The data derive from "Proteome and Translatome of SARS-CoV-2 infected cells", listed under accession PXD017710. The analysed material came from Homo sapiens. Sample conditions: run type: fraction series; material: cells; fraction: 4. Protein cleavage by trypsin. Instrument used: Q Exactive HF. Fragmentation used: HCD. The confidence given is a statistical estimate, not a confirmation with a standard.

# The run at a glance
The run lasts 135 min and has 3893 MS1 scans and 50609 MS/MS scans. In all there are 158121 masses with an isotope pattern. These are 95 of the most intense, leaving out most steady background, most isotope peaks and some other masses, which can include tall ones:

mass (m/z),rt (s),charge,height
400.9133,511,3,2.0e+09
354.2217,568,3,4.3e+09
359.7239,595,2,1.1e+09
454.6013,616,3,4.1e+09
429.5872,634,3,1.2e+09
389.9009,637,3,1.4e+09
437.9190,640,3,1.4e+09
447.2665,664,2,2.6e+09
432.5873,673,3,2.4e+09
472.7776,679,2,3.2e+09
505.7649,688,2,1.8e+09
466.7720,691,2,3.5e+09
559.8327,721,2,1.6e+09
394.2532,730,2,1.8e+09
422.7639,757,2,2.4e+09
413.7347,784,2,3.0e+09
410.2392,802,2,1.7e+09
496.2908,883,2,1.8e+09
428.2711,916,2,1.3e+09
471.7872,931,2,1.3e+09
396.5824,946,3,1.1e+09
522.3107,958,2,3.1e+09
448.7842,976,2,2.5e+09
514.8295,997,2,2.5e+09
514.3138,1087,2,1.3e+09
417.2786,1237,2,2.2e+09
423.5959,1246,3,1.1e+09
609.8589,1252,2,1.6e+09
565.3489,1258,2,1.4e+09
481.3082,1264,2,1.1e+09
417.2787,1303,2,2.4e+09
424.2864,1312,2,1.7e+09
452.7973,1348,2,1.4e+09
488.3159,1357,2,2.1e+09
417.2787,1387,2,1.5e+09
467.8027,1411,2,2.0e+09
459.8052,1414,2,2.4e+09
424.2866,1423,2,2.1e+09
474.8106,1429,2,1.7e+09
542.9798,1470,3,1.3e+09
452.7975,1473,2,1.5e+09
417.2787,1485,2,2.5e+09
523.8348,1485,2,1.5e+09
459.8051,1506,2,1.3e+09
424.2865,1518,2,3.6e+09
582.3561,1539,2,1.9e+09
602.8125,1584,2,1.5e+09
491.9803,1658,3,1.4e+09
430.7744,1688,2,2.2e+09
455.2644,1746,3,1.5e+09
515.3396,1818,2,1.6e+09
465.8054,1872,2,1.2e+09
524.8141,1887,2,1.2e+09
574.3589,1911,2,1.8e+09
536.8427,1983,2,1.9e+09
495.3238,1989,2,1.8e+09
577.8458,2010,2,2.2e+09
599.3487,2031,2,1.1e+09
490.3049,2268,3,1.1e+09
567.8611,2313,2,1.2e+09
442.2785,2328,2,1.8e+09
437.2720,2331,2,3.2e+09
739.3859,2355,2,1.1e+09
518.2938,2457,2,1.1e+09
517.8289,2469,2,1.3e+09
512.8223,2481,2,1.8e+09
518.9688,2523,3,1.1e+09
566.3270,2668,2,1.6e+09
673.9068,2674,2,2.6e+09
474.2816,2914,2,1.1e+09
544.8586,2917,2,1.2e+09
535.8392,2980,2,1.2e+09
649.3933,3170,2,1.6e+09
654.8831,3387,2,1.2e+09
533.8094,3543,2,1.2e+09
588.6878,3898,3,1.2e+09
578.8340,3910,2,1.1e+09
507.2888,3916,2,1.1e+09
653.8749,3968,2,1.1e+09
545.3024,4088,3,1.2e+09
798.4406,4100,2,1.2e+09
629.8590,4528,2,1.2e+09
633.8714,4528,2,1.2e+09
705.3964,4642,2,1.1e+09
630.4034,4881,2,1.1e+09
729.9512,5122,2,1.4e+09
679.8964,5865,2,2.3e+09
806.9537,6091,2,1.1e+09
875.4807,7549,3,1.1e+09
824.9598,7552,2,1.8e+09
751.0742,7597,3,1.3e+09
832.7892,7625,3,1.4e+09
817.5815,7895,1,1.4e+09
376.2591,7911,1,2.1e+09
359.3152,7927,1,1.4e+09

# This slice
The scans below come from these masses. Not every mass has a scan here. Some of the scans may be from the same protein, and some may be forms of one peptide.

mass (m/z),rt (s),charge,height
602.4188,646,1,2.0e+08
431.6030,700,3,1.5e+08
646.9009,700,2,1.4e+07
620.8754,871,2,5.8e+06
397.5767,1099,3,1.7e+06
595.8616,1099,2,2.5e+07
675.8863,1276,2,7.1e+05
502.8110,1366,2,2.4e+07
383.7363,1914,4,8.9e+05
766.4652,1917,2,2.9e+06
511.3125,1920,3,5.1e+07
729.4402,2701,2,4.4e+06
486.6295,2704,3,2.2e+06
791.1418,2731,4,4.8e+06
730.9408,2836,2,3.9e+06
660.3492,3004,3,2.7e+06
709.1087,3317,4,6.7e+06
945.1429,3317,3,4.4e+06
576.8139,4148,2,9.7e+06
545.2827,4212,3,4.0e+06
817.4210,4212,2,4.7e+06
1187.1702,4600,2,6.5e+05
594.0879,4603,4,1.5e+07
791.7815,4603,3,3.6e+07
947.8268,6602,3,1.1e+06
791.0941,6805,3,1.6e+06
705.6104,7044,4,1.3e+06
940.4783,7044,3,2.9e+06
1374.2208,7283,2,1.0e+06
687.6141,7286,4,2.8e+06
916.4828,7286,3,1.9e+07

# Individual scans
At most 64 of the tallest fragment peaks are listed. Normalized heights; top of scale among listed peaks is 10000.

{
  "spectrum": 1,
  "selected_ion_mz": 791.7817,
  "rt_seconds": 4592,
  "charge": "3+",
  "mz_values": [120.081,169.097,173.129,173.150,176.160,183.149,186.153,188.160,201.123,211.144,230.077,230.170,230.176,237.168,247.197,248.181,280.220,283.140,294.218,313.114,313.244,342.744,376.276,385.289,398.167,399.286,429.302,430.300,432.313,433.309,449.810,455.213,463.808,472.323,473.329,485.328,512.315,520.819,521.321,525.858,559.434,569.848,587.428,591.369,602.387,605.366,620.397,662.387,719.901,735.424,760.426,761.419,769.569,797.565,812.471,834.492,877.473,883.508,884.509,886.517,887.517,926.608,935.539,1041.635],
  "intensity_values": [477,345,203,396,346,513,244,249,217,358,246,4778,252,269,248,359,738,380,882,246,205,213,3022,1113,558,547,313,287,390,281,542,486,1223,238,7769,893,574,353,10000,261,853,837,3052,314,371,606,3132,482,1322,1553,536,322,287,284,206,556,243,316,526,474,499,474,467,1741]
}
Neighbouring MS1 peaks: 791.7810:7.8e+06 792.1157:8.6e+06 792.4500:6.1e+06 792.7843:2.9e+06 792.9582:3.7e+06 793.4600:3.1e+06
Fragment ions:
376.276	y1
473.329	y2
237.168	y2²⁺
620.397	y3
735.424	y4
834.492	y5
935.539	y6
587.428	b1
294.218	b1²⁺
342.744	b2²⁺
797.565	b3
399.286	b3²⁺
926.608	b4
463.808	b4²⁺
1041.635	b5
521.321	b5²⁺
569.848	b6²⁺
605.366	b7²⁺
662.387	b8²⁺
719.901	b9²⁺
877.473	b12²⁺
602.387	y3-H2O
512.315	b5-H2O²⁺
761.419	b10-H2O²⁺
559.434	a1
769.569	a3
169.097	internal PA
173.129	internal TV-CO
183.149	internal PI-CO
201.123	internal TV
211.144	internal PI
230.077	internal ND
283.140	internal PAN
398.167	internal DPAN
455.213	internal PIED
120.081	imm. F
230.170	cleaved tag
Potential peptides: {"[TMT6plex]-K[TMT6plex]PIEDPANDTVDFPK[TMT6plex]": 0.99}
Protein: Catenin delta-1 (CTNND1, O60716)

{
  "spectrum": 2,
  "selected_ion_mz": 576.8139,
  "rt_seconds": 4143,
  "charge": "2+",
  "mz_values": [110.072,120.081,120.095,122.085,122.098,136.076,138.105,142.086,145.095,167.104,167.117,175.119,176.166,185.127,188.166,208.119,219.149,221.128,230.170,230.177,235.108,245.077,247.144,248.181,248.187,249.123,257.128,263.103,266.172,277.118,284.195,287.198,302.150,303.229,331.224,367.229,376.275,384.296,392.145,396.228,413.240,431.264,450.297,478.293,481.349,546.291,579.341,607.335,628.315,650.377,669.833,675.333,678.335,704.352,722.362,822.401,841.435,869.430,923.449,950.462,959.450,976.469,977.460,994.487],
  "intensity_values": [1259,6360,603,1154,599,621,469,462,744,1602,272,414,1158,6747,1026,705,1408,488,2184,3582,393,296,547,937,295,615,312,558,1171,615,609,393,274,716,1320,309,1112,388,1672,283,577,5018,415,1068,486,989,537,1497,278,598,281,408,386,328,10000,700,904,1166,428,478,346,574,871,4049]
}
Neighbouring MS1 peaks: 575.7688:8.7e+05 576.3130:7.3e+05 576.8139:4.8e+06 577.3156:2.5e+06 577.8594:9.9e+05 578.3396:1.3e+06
Fragment ions: none made
Potential peptides: unidentified

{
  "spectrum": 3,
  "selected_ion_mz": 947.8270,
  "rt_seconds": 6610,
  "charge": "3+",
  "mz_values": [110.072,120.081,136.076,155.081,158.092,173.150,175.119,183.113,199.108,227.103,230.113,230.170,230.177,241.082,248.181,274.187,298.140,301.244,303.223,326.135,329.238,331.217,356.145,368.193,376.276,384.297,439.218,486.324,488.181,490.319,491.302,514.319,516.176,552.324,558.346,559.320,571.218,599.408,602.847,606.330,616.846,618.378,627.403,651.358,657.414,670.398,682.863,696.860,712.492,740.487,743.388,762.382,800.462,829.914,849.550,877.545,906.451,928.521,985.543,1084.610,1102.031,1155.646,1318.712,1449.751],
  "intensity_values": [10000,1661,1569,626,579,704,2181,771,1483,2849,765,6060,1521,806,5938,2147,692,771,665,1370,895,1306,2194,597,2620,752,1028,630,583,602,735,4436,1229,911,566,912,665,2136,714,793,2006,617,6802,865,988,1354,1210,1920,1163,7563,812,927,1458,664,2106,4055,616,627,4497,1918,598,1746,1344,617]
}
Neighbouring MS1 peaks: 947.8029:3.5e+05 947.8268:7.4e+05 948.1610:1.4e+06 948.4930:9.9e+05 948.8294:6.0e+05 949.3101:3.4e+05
Fragment ions:
175.119	y1
274.187	y2
559.320	y5
800.462	y8
928.521	y9
985.543	y10
1084.610	y11
1155.646	y12
1318.712	y13
1449.751	y14
329.238	b1
514.319	b3
627.403	b4
740.487	b5
877.545	b6
552.324	b8²⁺
616.846	b9²⁺
696.860	b10²⁺
762.382	b11²⁺
158.092	y1-NH3
301.244	a1
486.324	a3
599.408	a4
712.492	a5
849.550	a6
199.108	internal PE-CO
227.103	internal PE
356.145	internal PEE
516.176	internal PEEC[Carbamidomethyl]
110.072	imm. H
136.076	imm. Y
230.170	cleaved tag
Potential peptides: {"[TMT6plex]-VGQILHPEEC[Carbamidomethyl]MYAVGQGALGVEVR": 0.99}
Protein: Porphobilinogen deaminase (HMBS, P08397)

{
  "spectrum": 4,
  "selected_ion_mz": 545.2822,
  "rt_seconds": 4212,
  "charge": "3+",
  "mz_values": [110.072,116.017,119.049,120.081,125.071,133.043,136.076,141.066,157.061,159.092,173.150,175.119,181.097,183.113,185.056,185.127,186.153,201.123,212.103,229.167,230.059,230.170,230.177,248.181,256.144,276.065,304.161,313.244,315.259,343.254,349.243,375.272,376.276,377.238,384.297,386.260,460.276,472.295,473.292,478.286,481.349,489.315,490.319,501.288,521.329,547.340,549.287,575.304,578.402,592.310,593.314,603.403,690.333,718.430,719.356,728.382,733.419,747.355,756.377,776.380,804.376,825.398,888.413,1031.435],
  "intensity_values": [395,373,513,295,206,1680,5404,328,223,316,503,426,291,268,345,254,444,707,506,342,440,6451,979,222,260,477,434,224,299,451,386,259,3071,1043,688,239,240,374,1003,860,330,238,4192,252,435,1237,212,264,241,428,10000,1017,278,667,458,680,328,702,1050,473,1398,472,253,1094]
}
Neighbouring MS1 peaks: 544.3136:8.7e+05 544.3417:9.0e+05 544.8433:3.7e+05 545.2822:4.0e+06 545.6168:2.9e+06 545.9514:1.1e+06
Fragment ions:
376.276	y1
490.319	y2
603.403	y3
718.430	y4
377.238	b1
478.286	b2
593.314	b3
756.377	b4
1031.435	b6
473.292	y2-NH3
460.276	b2-H2O
575.304	b3-H2O
349.243	a1
728.382	a4
276.065	internal C[Carbamidomethyl]D
120.081	imm. F
133.043	imm. C(cam)
136.076	imm. Y
230.170	cleaved tag
Potential peptides: {"[TMT6plex]-FTDYC[Carbamidomethyl]DLNK[TMT6plex]": 0.99}
Protein: SPARC-related modular calcium-binding protein 1 (SMOC1, Q9H4F8)

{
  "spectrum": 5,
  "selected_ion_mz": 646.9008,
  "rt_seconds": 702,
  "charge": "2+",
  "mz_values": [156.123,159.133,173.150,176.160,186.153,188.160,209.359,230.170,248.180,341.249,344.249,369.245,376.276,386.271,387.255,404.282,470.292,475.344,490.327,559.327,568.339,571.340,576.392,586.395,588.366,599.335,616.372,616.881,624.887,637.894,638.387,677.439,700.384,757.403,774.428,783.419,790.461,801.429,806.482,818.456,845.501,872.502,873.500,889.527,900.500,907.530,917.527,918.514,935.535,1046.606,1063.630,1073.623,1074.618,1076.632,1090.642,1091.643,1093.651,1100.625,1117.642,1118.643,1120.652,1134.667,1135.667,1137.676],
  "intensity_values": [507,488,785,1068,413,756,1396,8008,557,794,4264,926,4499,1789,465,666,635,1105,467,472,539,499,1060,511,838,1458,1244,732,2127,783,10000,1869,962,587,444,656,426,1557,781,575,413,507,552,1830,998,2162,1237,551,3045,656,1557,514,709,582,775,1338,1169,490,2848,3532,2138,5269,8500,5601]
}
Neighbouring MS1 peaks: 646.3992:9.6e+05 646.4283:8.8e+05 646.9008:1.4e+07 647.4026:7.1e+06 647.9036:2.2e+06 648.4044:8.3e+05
Fragment ions:
376.276	y1
475.344	y2
576.392	y3
677.439	y4
806.482	y5
907.530	y6
386.271	b1
818.456	b5
917.527	b6
889.527	y6-H2O
470.292	b2-NH3
599.335	b3-NH3
700.384	b4-NH3
801.429	b5-NH3
900.500	b6-NH3
588.366	a3
790.461	a5
637.894	p-H2O²⁺
638.387	p-NH3²⁺
230.170	cleaved tag
Potential peptides: {"[TMT6plex]-RTETTVK[TMT6plex]": 0.99}
Protein: Catenin delta-1 (CTNND1, O60716)

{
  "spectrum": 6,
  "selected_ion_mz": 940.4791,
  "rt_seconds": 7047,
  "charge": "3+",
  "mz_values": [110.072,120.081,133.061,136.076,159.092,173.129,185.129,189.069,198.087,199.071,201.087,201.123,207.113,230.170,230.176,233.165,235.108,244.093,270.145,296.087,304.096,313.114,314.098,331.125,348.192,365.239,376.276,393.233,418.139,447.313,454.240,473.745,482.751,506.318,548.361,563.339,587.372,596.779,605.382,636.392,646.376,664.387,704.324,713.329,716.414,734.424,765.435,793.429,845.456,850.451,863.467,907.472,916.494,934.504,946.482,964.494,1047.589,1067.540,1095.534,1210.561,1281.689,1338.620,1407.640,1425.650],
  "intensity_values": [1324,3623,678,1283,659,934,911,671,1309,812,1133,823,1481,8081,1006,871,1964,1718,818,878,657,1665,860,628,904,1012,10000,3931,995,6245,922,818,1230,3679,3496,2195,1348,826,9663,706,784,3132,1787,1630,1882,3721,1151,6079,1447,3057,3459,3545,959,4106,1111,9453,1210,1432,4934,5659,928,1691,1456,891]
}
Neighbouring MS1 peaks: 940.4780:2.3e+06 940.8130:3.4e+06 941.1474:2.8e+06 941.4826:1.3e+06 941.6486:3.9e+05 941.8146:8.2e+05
Fragment ions:
376.276	y1
447.313	y2
548.361	y3
605.382	y4
734.424	y5
863.467	y6
934.504	y7
1047.589	y8
1281.689	y10
393.233	b1
506.318	b2
563.339	b3
664.387	b4
793.429	b5
850.451	b6
907.472	b7
964.494	b8
1095.534	b9
1210.561	b10
1338.620	b11
1425.650	b12
587.372	y4-H2O
716.414	y5-H2O
845.456	y6-H2O
916.494	y7-H2O
646.376	b4-H2O
946.482	b8-H2O
1407.640	b12-H2O
365.239	a1
636.392	a4
765.435	a5
1067.540	a9
173.129	internal SI-CO
185.129	internal LA
189.069	internal GM
201.087	internal AE
201.123	internal SI
207.113	internal SF-CO
235.108	internal SF
244.093	internal DQ
304.096	internal GMD
313.114	internal DQS-H2O
331.125	internal DQS
348.192	internal ISF
120.081	imm. F
136.076	imm. Y
230.170	cleaved tag
Potential peptides: {"[TMT6plex]-YIGTEGGGMDQSISFLAEEGTAK[TMT6plex]": 0.99}
Protein: N-acetylgalactosamine kinase (GALK2, Q01415)

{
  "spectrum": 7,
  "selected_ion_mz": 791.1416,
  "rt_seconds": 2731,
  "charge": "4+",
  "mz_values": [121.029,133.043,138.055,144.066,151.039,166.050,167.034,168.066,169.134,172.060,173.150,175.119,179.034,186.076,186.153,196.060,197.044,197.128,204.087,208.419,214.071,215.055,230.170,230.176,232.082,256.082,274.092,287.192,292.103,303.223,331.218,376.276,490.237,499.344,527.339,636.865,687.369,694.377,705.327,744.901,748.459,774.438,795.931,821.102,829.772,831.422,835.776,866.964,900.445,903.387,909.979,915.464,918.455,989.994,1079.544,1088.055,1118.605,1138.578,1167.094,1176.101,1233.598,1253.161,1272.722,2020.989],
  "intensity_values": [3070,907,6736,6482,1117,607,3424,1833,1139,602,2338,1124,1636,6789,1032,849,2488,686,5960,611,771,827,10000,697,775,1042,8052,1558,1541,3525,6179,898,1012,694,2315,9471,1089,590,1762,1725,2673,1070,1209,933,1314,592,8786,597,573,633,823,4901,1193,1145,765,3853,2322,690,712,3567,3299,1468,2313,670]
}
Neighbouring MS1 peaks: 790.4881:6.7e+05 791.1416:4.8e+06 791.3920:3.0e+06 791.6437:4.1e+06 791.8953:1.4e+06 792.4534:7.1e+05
Fragment ions:
175.119	y1
490.237	y5
705.327	y7
915.464	y9
1272.722	y10
636.865	y10²⁺
694.377	y11²⁺
744.901	y12²⁺
909.979	y16²⁺
989.994	y17²⁺
1088.055	y19²⁺
331.218	b1
527.339	b3
687.369	b4
831.422	b6
918.455	b7
1233.598	b10
795.931	b11²⁺
1079.544	y19-NH3²⁺
900.445	b7-H2O
303.223	a1
499.344	a3
138.055	HexNAc fragment oxonium
144.066	HexNAc fragment oxonium
168.066	HexNAc-2H2O oxonium
186.076	HexNAc-H2O oxonium
204.087	HexNAc oxonium
274.092	NeuAc-H2O oxonium
292.103	NeuAc oxonium
835.776	Y0³⁺
1253.161	Y0²⁺
169.134	internal PV-CO
197.128	internal PV
133.043	imm. C(cam)
230.170	cleaved tag
Potential peptides: {"[TMT6plex]-TPVC[Carbamidomethyl]SGSVTDK[TMT6plex]PLSQGNSGR plus O-linked sugar of composition HexNAc1Hex1NeuAc1 (+656.228 Da), site not determined": 0.90}
Protein: SPARC-related modular calcium-binding protein 1 (SMOC1, Q9H4F8)

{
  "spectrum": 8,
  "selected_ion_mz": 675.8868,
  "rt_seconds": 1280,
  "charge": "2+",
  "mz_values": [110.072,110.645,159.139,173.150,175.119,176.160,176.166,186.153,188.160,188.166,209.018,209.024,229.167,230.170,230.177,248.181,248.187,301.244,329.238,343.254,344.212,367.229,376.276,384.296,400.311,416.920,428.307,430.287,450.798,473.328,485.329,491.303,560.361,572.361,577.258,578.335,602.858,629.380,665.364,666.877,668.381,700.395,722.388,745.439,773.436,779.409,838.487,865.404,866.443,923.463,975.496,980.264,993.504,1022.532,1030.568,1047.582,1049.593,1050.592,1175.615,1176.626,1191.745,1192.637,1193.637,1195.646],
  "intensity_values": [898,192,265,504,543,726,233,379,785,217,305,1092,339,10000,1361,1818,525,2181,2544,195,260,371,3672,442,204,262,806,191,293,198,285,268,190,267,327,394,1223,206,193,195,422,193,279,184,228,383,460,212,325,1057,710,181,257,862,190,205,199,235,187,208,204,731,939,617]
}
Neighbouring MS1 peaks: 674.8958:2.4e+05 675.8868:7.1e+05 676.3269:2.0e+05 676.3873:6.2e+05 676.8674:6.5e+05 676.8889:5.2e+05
Fragment ions:
376.276	y1
491.303	y2
578.335	y3
665.364	y4
722.388	y5
779.409	y6
866.443	y7
923.463	y8
1022.532	y9
329.238	b1
428.307	b2
485.329	b3
572.361	b4
629.380	b5
773.436	b7
975.496	b9
301.244	a1
400.311	a2
745.439	a7
666.877	p-H2O²⁺
230.170	cleaved tag
Potential peptides: {"[TMT6plex]-VVGSGGSSDK[TMT6plex]": 0.99}
Protein: NAD-dependent protein deacetylase sirtuin-3, mitochondrial (SIRT3, Q9NTG7)

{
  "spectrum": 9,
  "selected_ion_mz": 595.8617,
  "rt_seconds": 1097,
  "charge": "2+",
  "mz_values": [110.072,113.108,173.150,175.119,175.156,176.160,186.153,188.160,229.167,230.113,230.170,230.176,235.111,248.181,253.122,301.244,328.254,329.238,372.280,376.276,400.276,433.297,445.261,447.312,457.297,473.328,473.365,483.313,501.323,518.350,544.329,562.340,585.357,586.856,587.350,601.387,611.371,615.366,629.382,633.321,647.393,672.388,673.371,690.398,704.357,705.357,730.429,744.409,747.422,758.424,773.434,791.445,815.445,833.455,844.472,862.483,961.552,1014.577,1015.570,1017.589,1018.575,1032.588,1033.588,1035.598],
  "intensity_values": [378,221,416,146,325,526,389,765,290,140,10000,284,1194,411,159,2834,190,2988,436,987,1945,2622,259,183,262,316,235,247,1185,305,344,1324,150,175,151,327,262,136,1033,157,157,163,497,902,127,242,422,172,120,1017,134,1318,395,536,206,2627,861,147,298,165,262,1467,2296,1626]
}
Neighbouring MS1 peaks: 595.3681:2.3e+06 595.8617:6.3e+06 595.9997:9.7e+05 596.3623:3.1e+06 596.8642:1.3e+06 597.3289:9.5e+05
Fragment ions:
376.276	y1
433.297	y2
562.340	y3
690.398	y4
791.445	y5
862.483	y6
329.238	b1
400.276	b2
501.323	b3
629.382	b4
758.424	b5
815.445	b6
544.329	y3-H2O
672.388	y4-H2O
673.371	y4-NH3
773.434	y5-H2O
844.472	y6-H2O
483.313	b3-H2O
611.371	b4-H2O
301.244	a1
372.280	a2
473.328	a3
601.387	a4
730.429	a5
586.856	p-H2O²⁺
587.350	p-NH3²⁺
230.113	internal TQ
230.170	cleaved tag
Potential peptides: {"[TMT6plex]-VATQEGK[TMT6plex]": 0.99}
Protein: Gamma-glutamylcyclotransferase (GGCT, O75223)

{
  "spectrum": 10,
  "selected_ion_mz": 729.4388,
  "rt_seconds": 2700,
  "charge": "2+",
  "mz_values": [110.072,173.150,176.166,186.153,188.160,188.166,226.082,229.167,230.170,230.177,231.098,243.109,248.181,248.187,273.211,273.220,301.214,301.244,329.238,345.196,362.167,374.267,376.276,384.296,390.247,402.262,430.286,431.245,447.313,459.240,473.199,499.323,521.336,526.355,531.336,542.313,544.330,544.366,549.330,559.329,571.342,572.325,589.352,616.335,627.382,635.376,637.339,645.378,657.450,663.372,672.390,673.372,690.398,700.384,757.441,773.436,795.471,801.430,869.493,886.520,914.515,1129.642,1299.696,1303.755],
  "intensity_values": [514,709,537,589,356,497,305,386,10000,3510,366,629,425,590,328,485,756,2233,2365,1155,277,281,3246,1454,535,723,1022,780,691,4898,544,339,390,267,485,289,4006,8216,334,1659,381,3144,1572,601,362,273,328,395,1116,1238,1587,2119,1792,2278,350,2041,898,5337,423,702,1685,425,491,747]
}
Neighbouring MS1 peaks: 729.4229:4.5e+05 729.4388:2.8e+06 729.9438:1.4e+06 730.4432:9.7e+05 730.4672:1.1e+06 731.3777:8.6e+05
Fragment ions:
376.276	y1
447.313	y2
544.366	y3
657.450	y4
1129.642	y8
329.238	b1
430.286	b2
559.329	b3
673.372	b4
801.430	b5
914.515	b6
526.355	y3-H2O
301.244	a1
531.336	a3
645.378	a4
773.436	a5
886.520	a6
473.199	internal TENQ
230.170	cleaved tag
Potential peptides: {"[TMT6plex]-VTENQIPAK[TMT6plex]": 0.99}
Protein: Anillin (ANLN, Q9NQW6)

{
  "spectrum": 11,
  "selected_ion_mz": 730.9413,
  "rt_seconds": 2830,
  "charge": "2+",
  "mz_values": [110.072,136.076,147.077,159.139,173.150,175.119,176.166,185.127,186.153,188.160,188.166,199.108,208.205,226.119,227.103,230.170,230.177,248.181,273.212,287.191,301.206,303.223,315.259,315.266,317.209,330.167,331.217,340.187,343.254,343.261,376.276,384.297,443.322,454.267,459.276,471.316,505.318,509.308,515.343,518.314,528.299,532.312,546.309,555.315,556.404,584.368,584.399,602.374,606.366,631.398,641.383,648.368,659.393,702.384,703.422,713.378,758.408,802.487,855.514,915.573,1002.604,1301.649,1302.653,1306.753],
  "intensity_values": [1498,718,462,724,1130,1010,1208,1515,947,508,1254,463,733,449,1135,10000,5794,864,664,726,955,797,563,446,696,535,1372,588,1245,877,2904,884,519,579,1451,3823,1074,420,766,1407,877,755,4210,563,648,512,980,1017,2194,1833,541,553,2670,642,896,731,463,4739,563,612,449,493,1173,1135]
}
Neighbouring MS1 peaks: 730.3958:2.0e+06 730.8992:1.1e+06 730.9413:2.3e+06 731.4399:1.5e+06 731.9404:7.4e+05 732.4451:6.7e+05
Fragment ions:
376.276	y1
505.318	y2
606.366	y3
802.487	y5
915.573	y6
1002.604	y7
331.217	b1
459.276	b2
546.309	b3
659.393	b4
855.514	b6
528.299	b3-H2O
641.383	b4-H2O
303.223	a1
518.314	a3
631.398	a4
330.167	internal VTE
230.170	cleaved tag
Potential peptides: {"[TMT6plex]-TQSLPVTEK[TMT6plex]": 0.99}
Protein: Anillin (ANLN, Q9NQW6)

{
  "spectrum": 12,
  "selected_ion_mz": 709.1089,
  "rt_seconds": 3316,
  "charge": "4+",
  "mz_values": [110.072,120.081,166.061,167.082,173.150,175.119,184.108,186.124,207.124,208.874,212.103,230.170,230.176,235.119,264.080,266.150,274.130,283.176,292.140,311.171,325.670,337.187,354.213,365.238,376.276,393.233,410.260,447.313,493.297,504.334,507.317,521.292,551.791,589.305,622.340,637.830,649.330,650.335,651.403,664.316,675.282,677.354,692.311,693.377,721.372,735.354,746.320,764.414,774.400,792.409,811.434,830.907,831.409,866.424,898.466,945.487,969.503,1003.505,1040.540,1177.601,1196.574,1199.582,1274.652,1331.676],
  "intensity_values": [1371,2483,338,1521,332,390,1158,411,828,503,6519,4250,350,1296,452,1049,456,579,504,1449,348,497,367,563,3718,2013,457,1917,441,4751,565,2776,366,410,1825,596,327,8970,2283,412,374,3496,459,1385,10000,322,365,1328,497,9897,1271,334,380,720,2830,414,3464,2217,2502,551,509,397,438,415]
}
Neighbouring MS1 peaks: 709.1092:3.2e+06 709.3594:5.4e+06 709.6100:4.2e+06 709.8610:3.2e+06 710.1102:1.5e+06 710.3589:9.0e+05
Fragment ions:
376.276	y1
447.313	y2
504.334	y3
651.403	y4
811.434	y5
898.466	y6
969.503	y7
1040.540	y8
1177.601	y9
589.305	y9²⁺
1274.652	y10
637.830	y10²⁺
1331.676	y11
830.907	y14²⁺
866.424	y15²⁺
393.233	b1
521.292	b2
650.335	b3
721.372	b4
792.409	b5
1003.505	b7
774.400	b5-H2O
365.238	a1
493.297	a2
622.340	a3
693.377	a4
764.414	a5
184.108	internal PN-CO
207.124	internal PH-CO
212.103	internal PN
235.119	internal PH
292.140	internal GPH
311.171	internal PNV
110.072	imm. H
120.081	imm. F
230.170	cleaved tag
831.409	y14²⁺ 13C
Potential peptides: {"[TMT6plex]-YQEAAPNVANNTGPHAASC[Carbamidomethyl]FGAK[TMT6plex]": 0.99}
Protein: Catenin delta-1 (CTNND1, O60716)

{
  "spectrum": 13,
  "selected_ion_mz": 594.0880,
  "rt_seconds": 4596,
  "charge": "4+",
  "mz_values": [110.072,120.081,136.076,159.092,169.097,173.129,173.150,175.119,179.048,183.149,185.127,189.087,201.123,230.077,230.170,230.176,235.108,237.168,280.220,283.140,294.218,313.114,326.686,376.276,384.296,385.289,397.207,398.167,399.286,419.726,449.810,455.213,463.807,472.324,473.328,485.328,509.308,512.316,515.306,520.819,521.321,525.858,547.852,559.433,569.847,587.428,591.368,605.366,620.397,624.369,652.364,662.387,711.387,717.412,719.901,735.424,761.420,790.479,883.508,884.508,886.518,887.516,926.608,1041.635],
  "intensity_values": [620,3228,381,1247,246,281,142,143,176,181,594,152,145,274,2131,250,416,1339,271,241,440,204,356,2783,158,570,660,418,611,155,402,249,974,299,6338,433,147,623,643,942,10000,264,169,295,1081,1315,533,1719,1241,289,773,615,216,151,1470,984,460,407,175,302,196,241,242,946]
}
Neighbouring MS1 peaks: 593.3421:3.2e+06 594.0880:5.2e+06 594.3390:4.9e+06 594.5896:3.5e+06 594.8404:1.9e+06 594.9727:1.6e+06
The same neutral mass as scan 1, in a different charge state and at about the same time. The peaks in common include scan 1's b7²⁺, b8²⁺, b9²⁺, y1, y2, y2²⁺, y3 and y4.
Fragment ions:
376.276	y1
473.328	y2
237.168	y2²⁺
620.397	y3
735.424	y4
587.428	b1
294.218	b1²⁺
399.286	b3²⁺
926.608	b4
463.807	b4²⁺
1041.635	b5
521.321	b5²⁺
569.847	b6²⁺
605.366	b7²⁺
662.387	b8²⁺
719.901	b9²⁺
717.412	y4-H2O
512.316	b5-H2O²⁺
711.387	b9-NH3²⁺
761.420	b10-H2O²⁺
559.433	a1
169.097	internal PA
173.129	internal TV-CO
201.123	internal TV
230.077	internal ND
283.140	internal PAN
398.167	internal DPAN
455.213	internal PIED
120.081	imm. F
230.170	cleaved tag
Potential peptides: {"[TMT6plex]-K[TMT6plex]PIEDPANDTVDFPK[TMT6plex]": 0.99}
Protein: Catenin delta-1 (CTNND1, O60716)

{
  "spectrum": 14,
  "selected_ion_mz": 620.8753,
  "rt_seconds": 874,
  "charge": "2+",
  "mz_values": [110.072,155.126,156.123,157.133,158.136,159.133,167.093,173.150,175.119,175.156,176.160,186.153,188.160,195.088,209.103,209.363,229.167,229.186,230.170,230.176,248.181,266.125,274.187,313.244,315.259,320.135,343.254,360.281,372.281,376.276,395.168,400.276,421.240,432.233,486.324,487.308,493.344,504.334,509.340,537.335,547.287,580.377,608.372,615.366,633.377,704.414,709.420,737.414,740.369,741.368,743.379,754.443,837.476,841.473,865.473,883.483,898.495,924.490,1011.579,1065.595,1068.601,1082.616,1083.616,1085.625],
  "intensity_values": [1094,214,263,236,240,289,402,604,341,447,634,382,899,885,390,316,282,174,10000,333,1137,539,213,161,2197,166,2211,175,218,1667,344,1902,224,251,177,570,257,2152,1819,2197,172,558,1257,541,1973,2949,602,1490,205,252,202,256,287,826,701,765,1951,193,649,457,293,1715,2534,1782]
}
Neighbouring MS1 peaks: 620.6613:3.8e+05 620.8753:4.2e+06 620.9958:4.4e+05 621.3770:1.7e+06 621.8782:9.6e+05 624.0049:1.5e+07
Fragment ions:
376.276	y1
504.334	y2
633.377	y3
704.414	y4
841.473	y5
421.240	y5²⁺
898.495	y6
343.254	b1
400.276	b2
537.335	b3
608.372	b4
737.414	b5
865.473	b6
486.324	y2-H2O
487.308	y2-NH3
615.366	y3-H2O
315.259	a1
372.281	a2
509.340	a3
580.377	a4
709.420	a5
837.476	a6
167.093	internal GH-CO
195.088	internal GH
209.103	internal HA
266.125	internal GHA
395.168	internal GHAE
110.072	imm. H
230.170	cleaved tag
Potential peptides: {"[TMT6plex]-LGHAEQK[TMT6plex]": 0.99}
Protein: Protein RCC2 (RCC2, Q9P258)

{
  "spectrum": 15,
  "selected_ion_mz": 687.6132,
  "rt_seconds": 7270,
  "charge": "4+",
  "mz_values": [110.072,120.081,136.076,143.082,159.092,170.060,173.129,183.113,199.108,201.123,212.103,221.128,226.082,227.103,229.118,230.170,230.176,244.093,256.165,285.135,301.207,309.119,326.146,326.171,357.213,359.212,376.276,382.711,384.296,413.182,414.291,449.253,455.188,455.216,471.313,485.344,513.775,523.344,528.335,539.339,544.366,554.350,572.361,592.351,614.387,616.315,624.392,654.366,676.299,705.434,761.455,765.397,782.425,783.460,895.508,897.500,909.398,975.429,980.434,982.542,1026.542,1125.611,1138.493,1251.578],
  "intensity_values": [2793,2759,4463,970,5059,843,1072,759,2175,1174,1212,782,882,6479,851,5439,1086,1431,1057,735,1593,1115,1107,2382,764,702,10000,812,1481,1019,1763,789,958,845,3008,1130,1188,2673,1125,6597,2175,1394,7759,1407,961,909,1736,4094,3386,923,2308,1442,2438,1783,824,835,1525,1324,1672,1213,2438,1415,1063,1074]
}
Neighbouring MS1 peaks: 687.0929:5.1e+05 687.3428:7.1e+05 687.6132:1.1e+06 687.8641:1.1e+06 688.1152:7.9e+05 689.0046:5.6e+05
Fragment ions:
376.276	y1
539.339	y2
654.366	y3
782.425	y4
895.508	y5
982.542	y6
301.207	b1
414.291	b2
471.313	b3
572.361	b4
783.460	b6
897.500	b7
1026.542	b8
1125.611	b9
765.397	y4-NH3
382.711	y4-H2O²⁺
554.350	b4-H2O
544.366	a4
173.129	internal SL-CO
183.113	internal SL-H2O
199.108	internal TP
201.123	internal SL
212.103	internal PN
226.082	internal NE-H2O
227.103	internal PE
229.118	internal EV
244.093	internal NE
326.146	internal PNN
326.171	internal PEV
413.182	internal WPE
455.188	internal PNNE
455.216	internal PEVE
136.076	imm. Y
159.092	imm. W
230.170	cleaved tag
Potential peptides: {"[TMT6plex]-ALGTPNNEVWPEVESLQDYK[TMT6plex]": 0.99}
Protein: Cyclin-dependent kinase 1 (CDK1, P06493)

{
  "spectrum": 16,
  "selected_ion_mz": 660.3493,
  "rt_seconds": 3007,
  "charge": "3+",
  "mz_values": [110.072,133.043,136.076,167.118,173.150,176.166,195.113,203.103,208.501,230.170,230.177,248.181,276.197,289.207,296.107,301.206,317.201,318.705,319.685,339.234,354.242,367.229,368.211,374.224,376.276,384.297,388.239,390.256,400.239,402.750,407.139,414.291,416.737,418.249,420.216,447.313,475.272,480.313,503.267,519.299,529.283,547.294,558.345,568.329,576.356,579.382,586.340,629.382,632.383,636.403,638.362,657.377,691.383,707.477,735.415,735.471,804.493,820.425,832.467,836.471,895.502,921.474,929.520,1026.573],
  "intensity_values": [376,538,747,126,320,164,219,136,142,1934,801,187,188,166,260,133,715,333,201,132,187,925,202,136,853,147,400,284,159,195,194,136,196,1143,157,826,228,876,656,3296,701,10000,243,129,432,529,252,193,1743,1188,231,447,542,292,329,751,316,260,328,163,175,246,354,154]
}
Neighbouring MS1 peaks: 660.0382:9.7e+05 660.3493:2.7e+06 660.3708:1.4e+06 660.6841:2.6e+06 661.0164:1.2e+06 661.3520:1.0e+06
Fragment ions:
376.276	y1
447.313	y2
576.356	y3
691.383	y4
820.425	y5
921.474	y6
367.229	b1
480.313	b2
579.382	b3
636.403	b4
318.705	b4²⁺
735.471	b5
895.502	b6
558.345	y3-H2O
339.234	a1
707.477	a5
110.072	imm. H
133.043	imm. C(cam)
136.076	imm. Y
230.170	cleaved tag
Potential peptides: {"[TMT6plex]-HLVGVC[Carbamidomethyl]YTEDEAK[TMT6plex]": 0.99}
Protein: Cytochrome c1, heme protein, mitochondrial (CYC1, P08574)

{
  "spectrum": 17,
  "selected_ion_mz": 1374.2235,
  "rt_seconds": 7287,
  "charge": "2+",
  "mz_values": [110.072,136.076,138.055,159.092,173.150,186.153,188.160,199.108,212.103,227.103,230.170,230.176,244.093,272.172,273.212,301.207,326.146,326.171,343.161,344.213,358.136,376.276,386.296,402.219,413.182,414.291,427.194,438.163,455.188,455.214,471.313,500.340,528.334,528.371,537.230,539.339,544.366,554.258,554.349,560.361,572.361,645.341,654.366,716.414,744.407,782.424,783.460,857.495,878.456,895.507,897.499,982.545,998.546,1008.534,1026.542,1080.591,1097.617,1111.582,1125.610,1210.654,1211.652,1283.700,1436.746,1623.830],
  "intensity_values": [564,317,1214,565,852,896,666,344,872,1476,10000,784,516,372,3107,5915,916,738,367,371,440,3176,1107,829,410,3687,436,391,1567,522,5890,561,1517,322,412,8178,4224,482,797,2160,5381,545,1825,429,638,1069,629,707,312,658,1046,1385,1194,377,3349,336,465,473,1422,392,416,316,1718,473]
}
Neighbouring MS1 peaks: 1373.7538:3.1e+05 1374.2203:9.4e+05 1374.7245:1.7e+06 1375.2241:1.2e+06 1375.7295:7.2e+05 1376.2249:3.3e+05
Same neutral mass as scan 15, at another charge and at about the same time. Shared peaks include that scan's b8, b9, y1, y2, y3, y4, y5 and y6.
Fragment ions:
376.276	y1
539.339	y2
654.366	y3
782.424	y4
895.507	y5
982.545	y6
1111.582	y7
1210.654	y8
1436.746	y10
301.207	b1
414.291	b2
471.313	b3
572.361	b4
783.460	b6
897.499	b7
1026.542	b8
1125.610	b9
554.349	b4-H2O
1008.534	b8-H2O
273.212	a1
386.296	a2
544.366	a4
998.546	a8
1097.617	a9
199.108	internal TP
212.103	internal PN
227.103	internal PE
244.093	internal NE
326.146	internal PNN
326.171	internal PEV
343.161	internal NEV
358.136	internal NNE
413.182	internal WPE
427.194	internal TPNN
455.188	internal PNNE
455.214	internal PEVE
554.258	internal PNNEV
136.076	imm. Y
159.092	imm. W
230.170	cleaved tag
1211.652	y8 13C
Potential peptides: {"[TMT6plex]-ALGTPNNEVWPEVESLQDYK[TMT6plex]": 0.99}
Protein: Cyclin-dependent kinase 1 (CDK1, P06493)

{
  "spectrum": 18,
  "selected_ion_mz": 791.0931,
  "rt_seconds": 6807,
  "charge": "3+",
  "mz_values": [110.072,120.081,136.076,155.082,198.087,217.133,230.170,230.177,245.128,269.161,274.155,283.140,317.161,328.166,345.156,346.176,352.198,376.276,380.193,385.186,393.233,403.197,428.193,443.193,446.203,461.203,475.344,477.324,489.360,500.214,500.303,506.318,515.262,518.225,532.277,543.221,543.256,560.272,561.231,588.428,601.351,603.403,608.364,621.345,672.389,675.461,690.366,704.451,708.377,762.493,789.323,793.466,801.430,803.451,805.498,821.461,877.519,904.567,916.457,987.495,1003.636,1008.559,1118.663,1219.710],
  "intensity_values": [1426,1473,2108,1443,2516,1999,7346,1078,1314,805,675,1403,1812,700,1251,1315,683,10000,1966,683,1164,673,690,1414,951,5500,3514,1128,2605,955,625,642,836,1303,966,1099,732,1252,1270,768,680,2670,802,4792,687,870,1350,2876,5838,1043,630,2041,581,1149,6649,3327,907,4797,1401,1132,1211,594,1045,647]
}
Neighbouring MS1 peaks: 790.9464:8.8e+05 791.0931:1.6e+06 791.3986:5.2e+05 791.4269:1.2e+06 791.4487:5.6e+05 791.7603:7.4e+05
Fragment ions:
376.276	y1
475.344	y2
588.428	y3
675.461	y4
762.493	y5
877.519	y6
1008.559	y7
393.233	b1
506.318	b2
621.345	b3
708.377	b4
821.461	b5
690.366	b4-H2O
803.451	b5-H2O
793.466	a5
283.140	internal PGQ
380.193	internal PPGQ
446.203	internal PGQY
543.256	internal PPGQY
136.076	imm. Y
230.170	cleaved tag
Potential peptides: {"[TMT6plex]-YLDSIPPGQYMDSSLVK[TMT6plex]": 0.99}
Protein: Cyclin-dependent kinase 1 (CDK1, P06493)

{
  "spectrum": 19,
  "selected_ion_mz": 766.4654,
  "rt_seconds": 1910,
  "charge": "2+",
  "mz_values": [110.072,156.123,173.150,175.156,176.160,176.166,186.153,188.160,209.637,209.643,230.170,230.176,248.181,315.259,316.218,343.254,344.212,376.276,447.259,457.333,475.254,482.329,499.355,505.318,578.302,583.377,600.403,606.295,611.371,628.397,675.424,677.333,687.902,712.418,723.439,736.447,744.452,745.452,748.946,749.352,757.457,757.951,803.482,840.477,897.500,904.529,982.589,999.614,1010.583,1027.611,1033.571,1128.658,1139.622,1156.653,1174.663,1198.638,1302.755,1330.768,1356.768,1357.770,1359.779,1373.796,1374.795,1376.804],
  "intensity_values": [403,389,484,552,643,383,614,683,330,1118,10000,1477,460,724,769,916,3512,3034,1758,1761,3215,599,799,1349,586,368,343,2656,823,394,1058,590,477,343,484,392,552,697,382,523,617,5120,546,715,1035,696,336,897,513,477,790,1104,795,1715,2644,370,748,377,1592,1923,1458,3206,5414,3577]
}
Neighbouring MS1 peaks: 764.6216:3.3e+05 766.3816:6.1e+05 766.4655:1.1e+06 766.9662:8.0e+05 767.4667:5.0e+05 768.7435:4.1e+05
Fragment ions:
376.276	y1
505.318	y2
675.424	y4
803.482	y5
904.529	y6
1033.571	y7
343.254	b1
499.355	b2
628.397	b3
1027.611	b7
1156.653	b8
482.329	b2-NH3
611.371	b3-NH3
712.418	b4-NH3
840.477	b5-NH3
897.500	b6-NH3
1010.583	b7-NH3
1139.622	b8-NH3
315.259	a1
600.403	a3
999.614	a7
1128.658	a8
757.457	p-H2O²⁺
757.951	p-NH3²⁺
230.170	cleaved tag
Potential peptides: {"[TMT6plex]-LRETQGIEK[TMT6plex]": 0.99}
Protein: Catenin delta-1 (CTNND1, O60716)

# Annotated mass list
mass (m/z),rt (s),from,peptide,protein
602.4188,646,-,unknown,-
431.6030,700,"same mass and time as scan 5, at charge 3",[TMT6plex]-RTETTVK[TMT6plex],CTNND1
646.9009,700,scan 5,[TMT6plex]-RTETTVK[TMT6plex],CTNND1
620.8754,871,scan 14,[TMT6plex]-LGHAEQK[TMT6plex],RCC2
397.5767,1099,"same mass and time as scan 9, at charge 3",[TMT6plex]-VATQEGK[TMT6plex],GGCT
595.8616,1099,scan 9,[TMT6plex]-VATQEGK[TMT6plex],GGCT
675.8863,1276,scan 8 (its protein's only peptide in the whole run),[TMT6plex]-VVGSGGSSDK[TMT6plex],SIRT3 (rests on one peptide)
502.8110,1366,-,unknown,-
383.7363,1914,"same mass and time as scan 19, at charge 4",[TMT6plex]-LRETQGIEK[TMT6plex],CTNND1
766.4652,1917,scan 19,[TMT6plex]-LRETQGIEK[TMT6plex],CTNND1
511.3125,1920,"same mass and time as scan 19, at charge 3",[TMT6plex]-LRETQGIEK[TMT6plex],CTNND1
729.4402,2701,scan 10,[TMT6plex]-VTENQIPAK[TMT6plex],ANLN
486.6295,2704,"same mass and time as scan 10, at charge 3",[TMT6plex]-VTENQIPAK[TMT6plex],ANLN
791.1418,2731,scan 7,"[TMT6plex]-TPVC[Carbamidomethyl]SGSVTDK[TMT6plex]PLSQGNSGR, carrying O-linked sugar of composition HexNAc1Hex1NeuAc1 (+656.228 Da) at an undetermined site",SMOC1
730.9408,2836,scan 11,[TMT6plex]-TQSLPVTEK[TMT6plex],ANLN
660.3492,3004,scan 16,[TMT6plex]-HLVGVC[Carbamidomethyl]YTEDEAK[TMT6plex],CYC1
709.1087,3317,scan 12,[TMT6plex]-YQEAAPNVANNTGPHAASC[Carbamidomethyl]FGAK[TMT6plex],CTNND1
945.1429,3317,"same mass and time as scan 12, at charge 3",[TMT6plex]-YQEAAPNVANNTGPHAASC[Carbamidomethyl]FGAK[TMT6plex],CTNND1
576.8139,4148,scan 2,unknown,-
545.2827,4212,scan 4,[TMT6plex]-FTDYC[Carbamidomethyl]DLNK[TMT6plex],SMOC1
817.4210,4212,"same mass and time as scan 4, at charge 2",[TMT6plex]-FTDYC[Carbamidomethyl]DLNK[TMT6plex],SMOC1
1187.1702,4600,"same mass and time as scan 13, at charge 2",[TMT6plex]-K[TMT6plex]PIEDPANDTVDFPK[TMT6plex],CTNND1
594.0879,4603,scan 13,[TMT6plex]-K[TMT6plex]PIEDPANDTVDFPK[TMT6plex],CTNND1
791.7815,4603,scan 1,[TMT6plex]-K[TMT6plex]PIEDPANDTVDFPK[TMT6plex],CTNND1
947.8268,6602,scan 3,[TMT6plex]-VGQILHPEEC[Carbamidomethyl]MYAVGQGALGVEVR,HMBS
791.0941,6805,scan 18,[TMT6plex]-YLDSIPPGQYMDSSLVK[TMT6plex],CDK1
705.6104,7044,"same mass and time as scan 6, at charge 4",[TMT6plex]-YIGTEGGGMDQSISFLAEEGTAK[TMT6plex],GALK2
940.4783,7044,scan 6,[TMT6plex]-YIGTEGGGMDQSISFLAEEGTAK[TMT6plex],GALK2
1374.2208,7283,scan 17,[TMT6plex]-ALGTPNNEVWPEVESLQDYK[TMT6plex],CDK1
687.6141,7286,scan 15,[TMT6plex]-ALGTPNNEVWPEVESLQDYK[TMT6plex],CDK1
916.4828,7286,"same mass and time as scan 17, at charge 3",[TMT6plex]-ALGTPNNEVWPEVESLQDYK[TMT6plex],CDK1

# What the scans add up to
- Scans 1, 5, 12, 13 and 19: 4 peptides of Catenin delta-1 (CTNND1, O60716). These scans cover residues 136-142, 600-622, 634-648 and 796-804 of its 968 residues.
- Scans 4 and 7: 2 peptides of SPARC-related modular calcium-binding protein 1 (SMOC1, Q9H4F8). These scans cover residues 155-174 and 404-412 of its 434 residues.
- Scans 10 and 11: 2 peptides of Anillin (ANLN, Q9NQW6). These scans cover residues 483-500 of its 1124 residues.
- Scans 15, 17 and 18: 2 peptides of Cyclin-dependent kinase 1 (CDK1, P06493). These scans cover residues 90-106 and 219-238 of its 297 residues.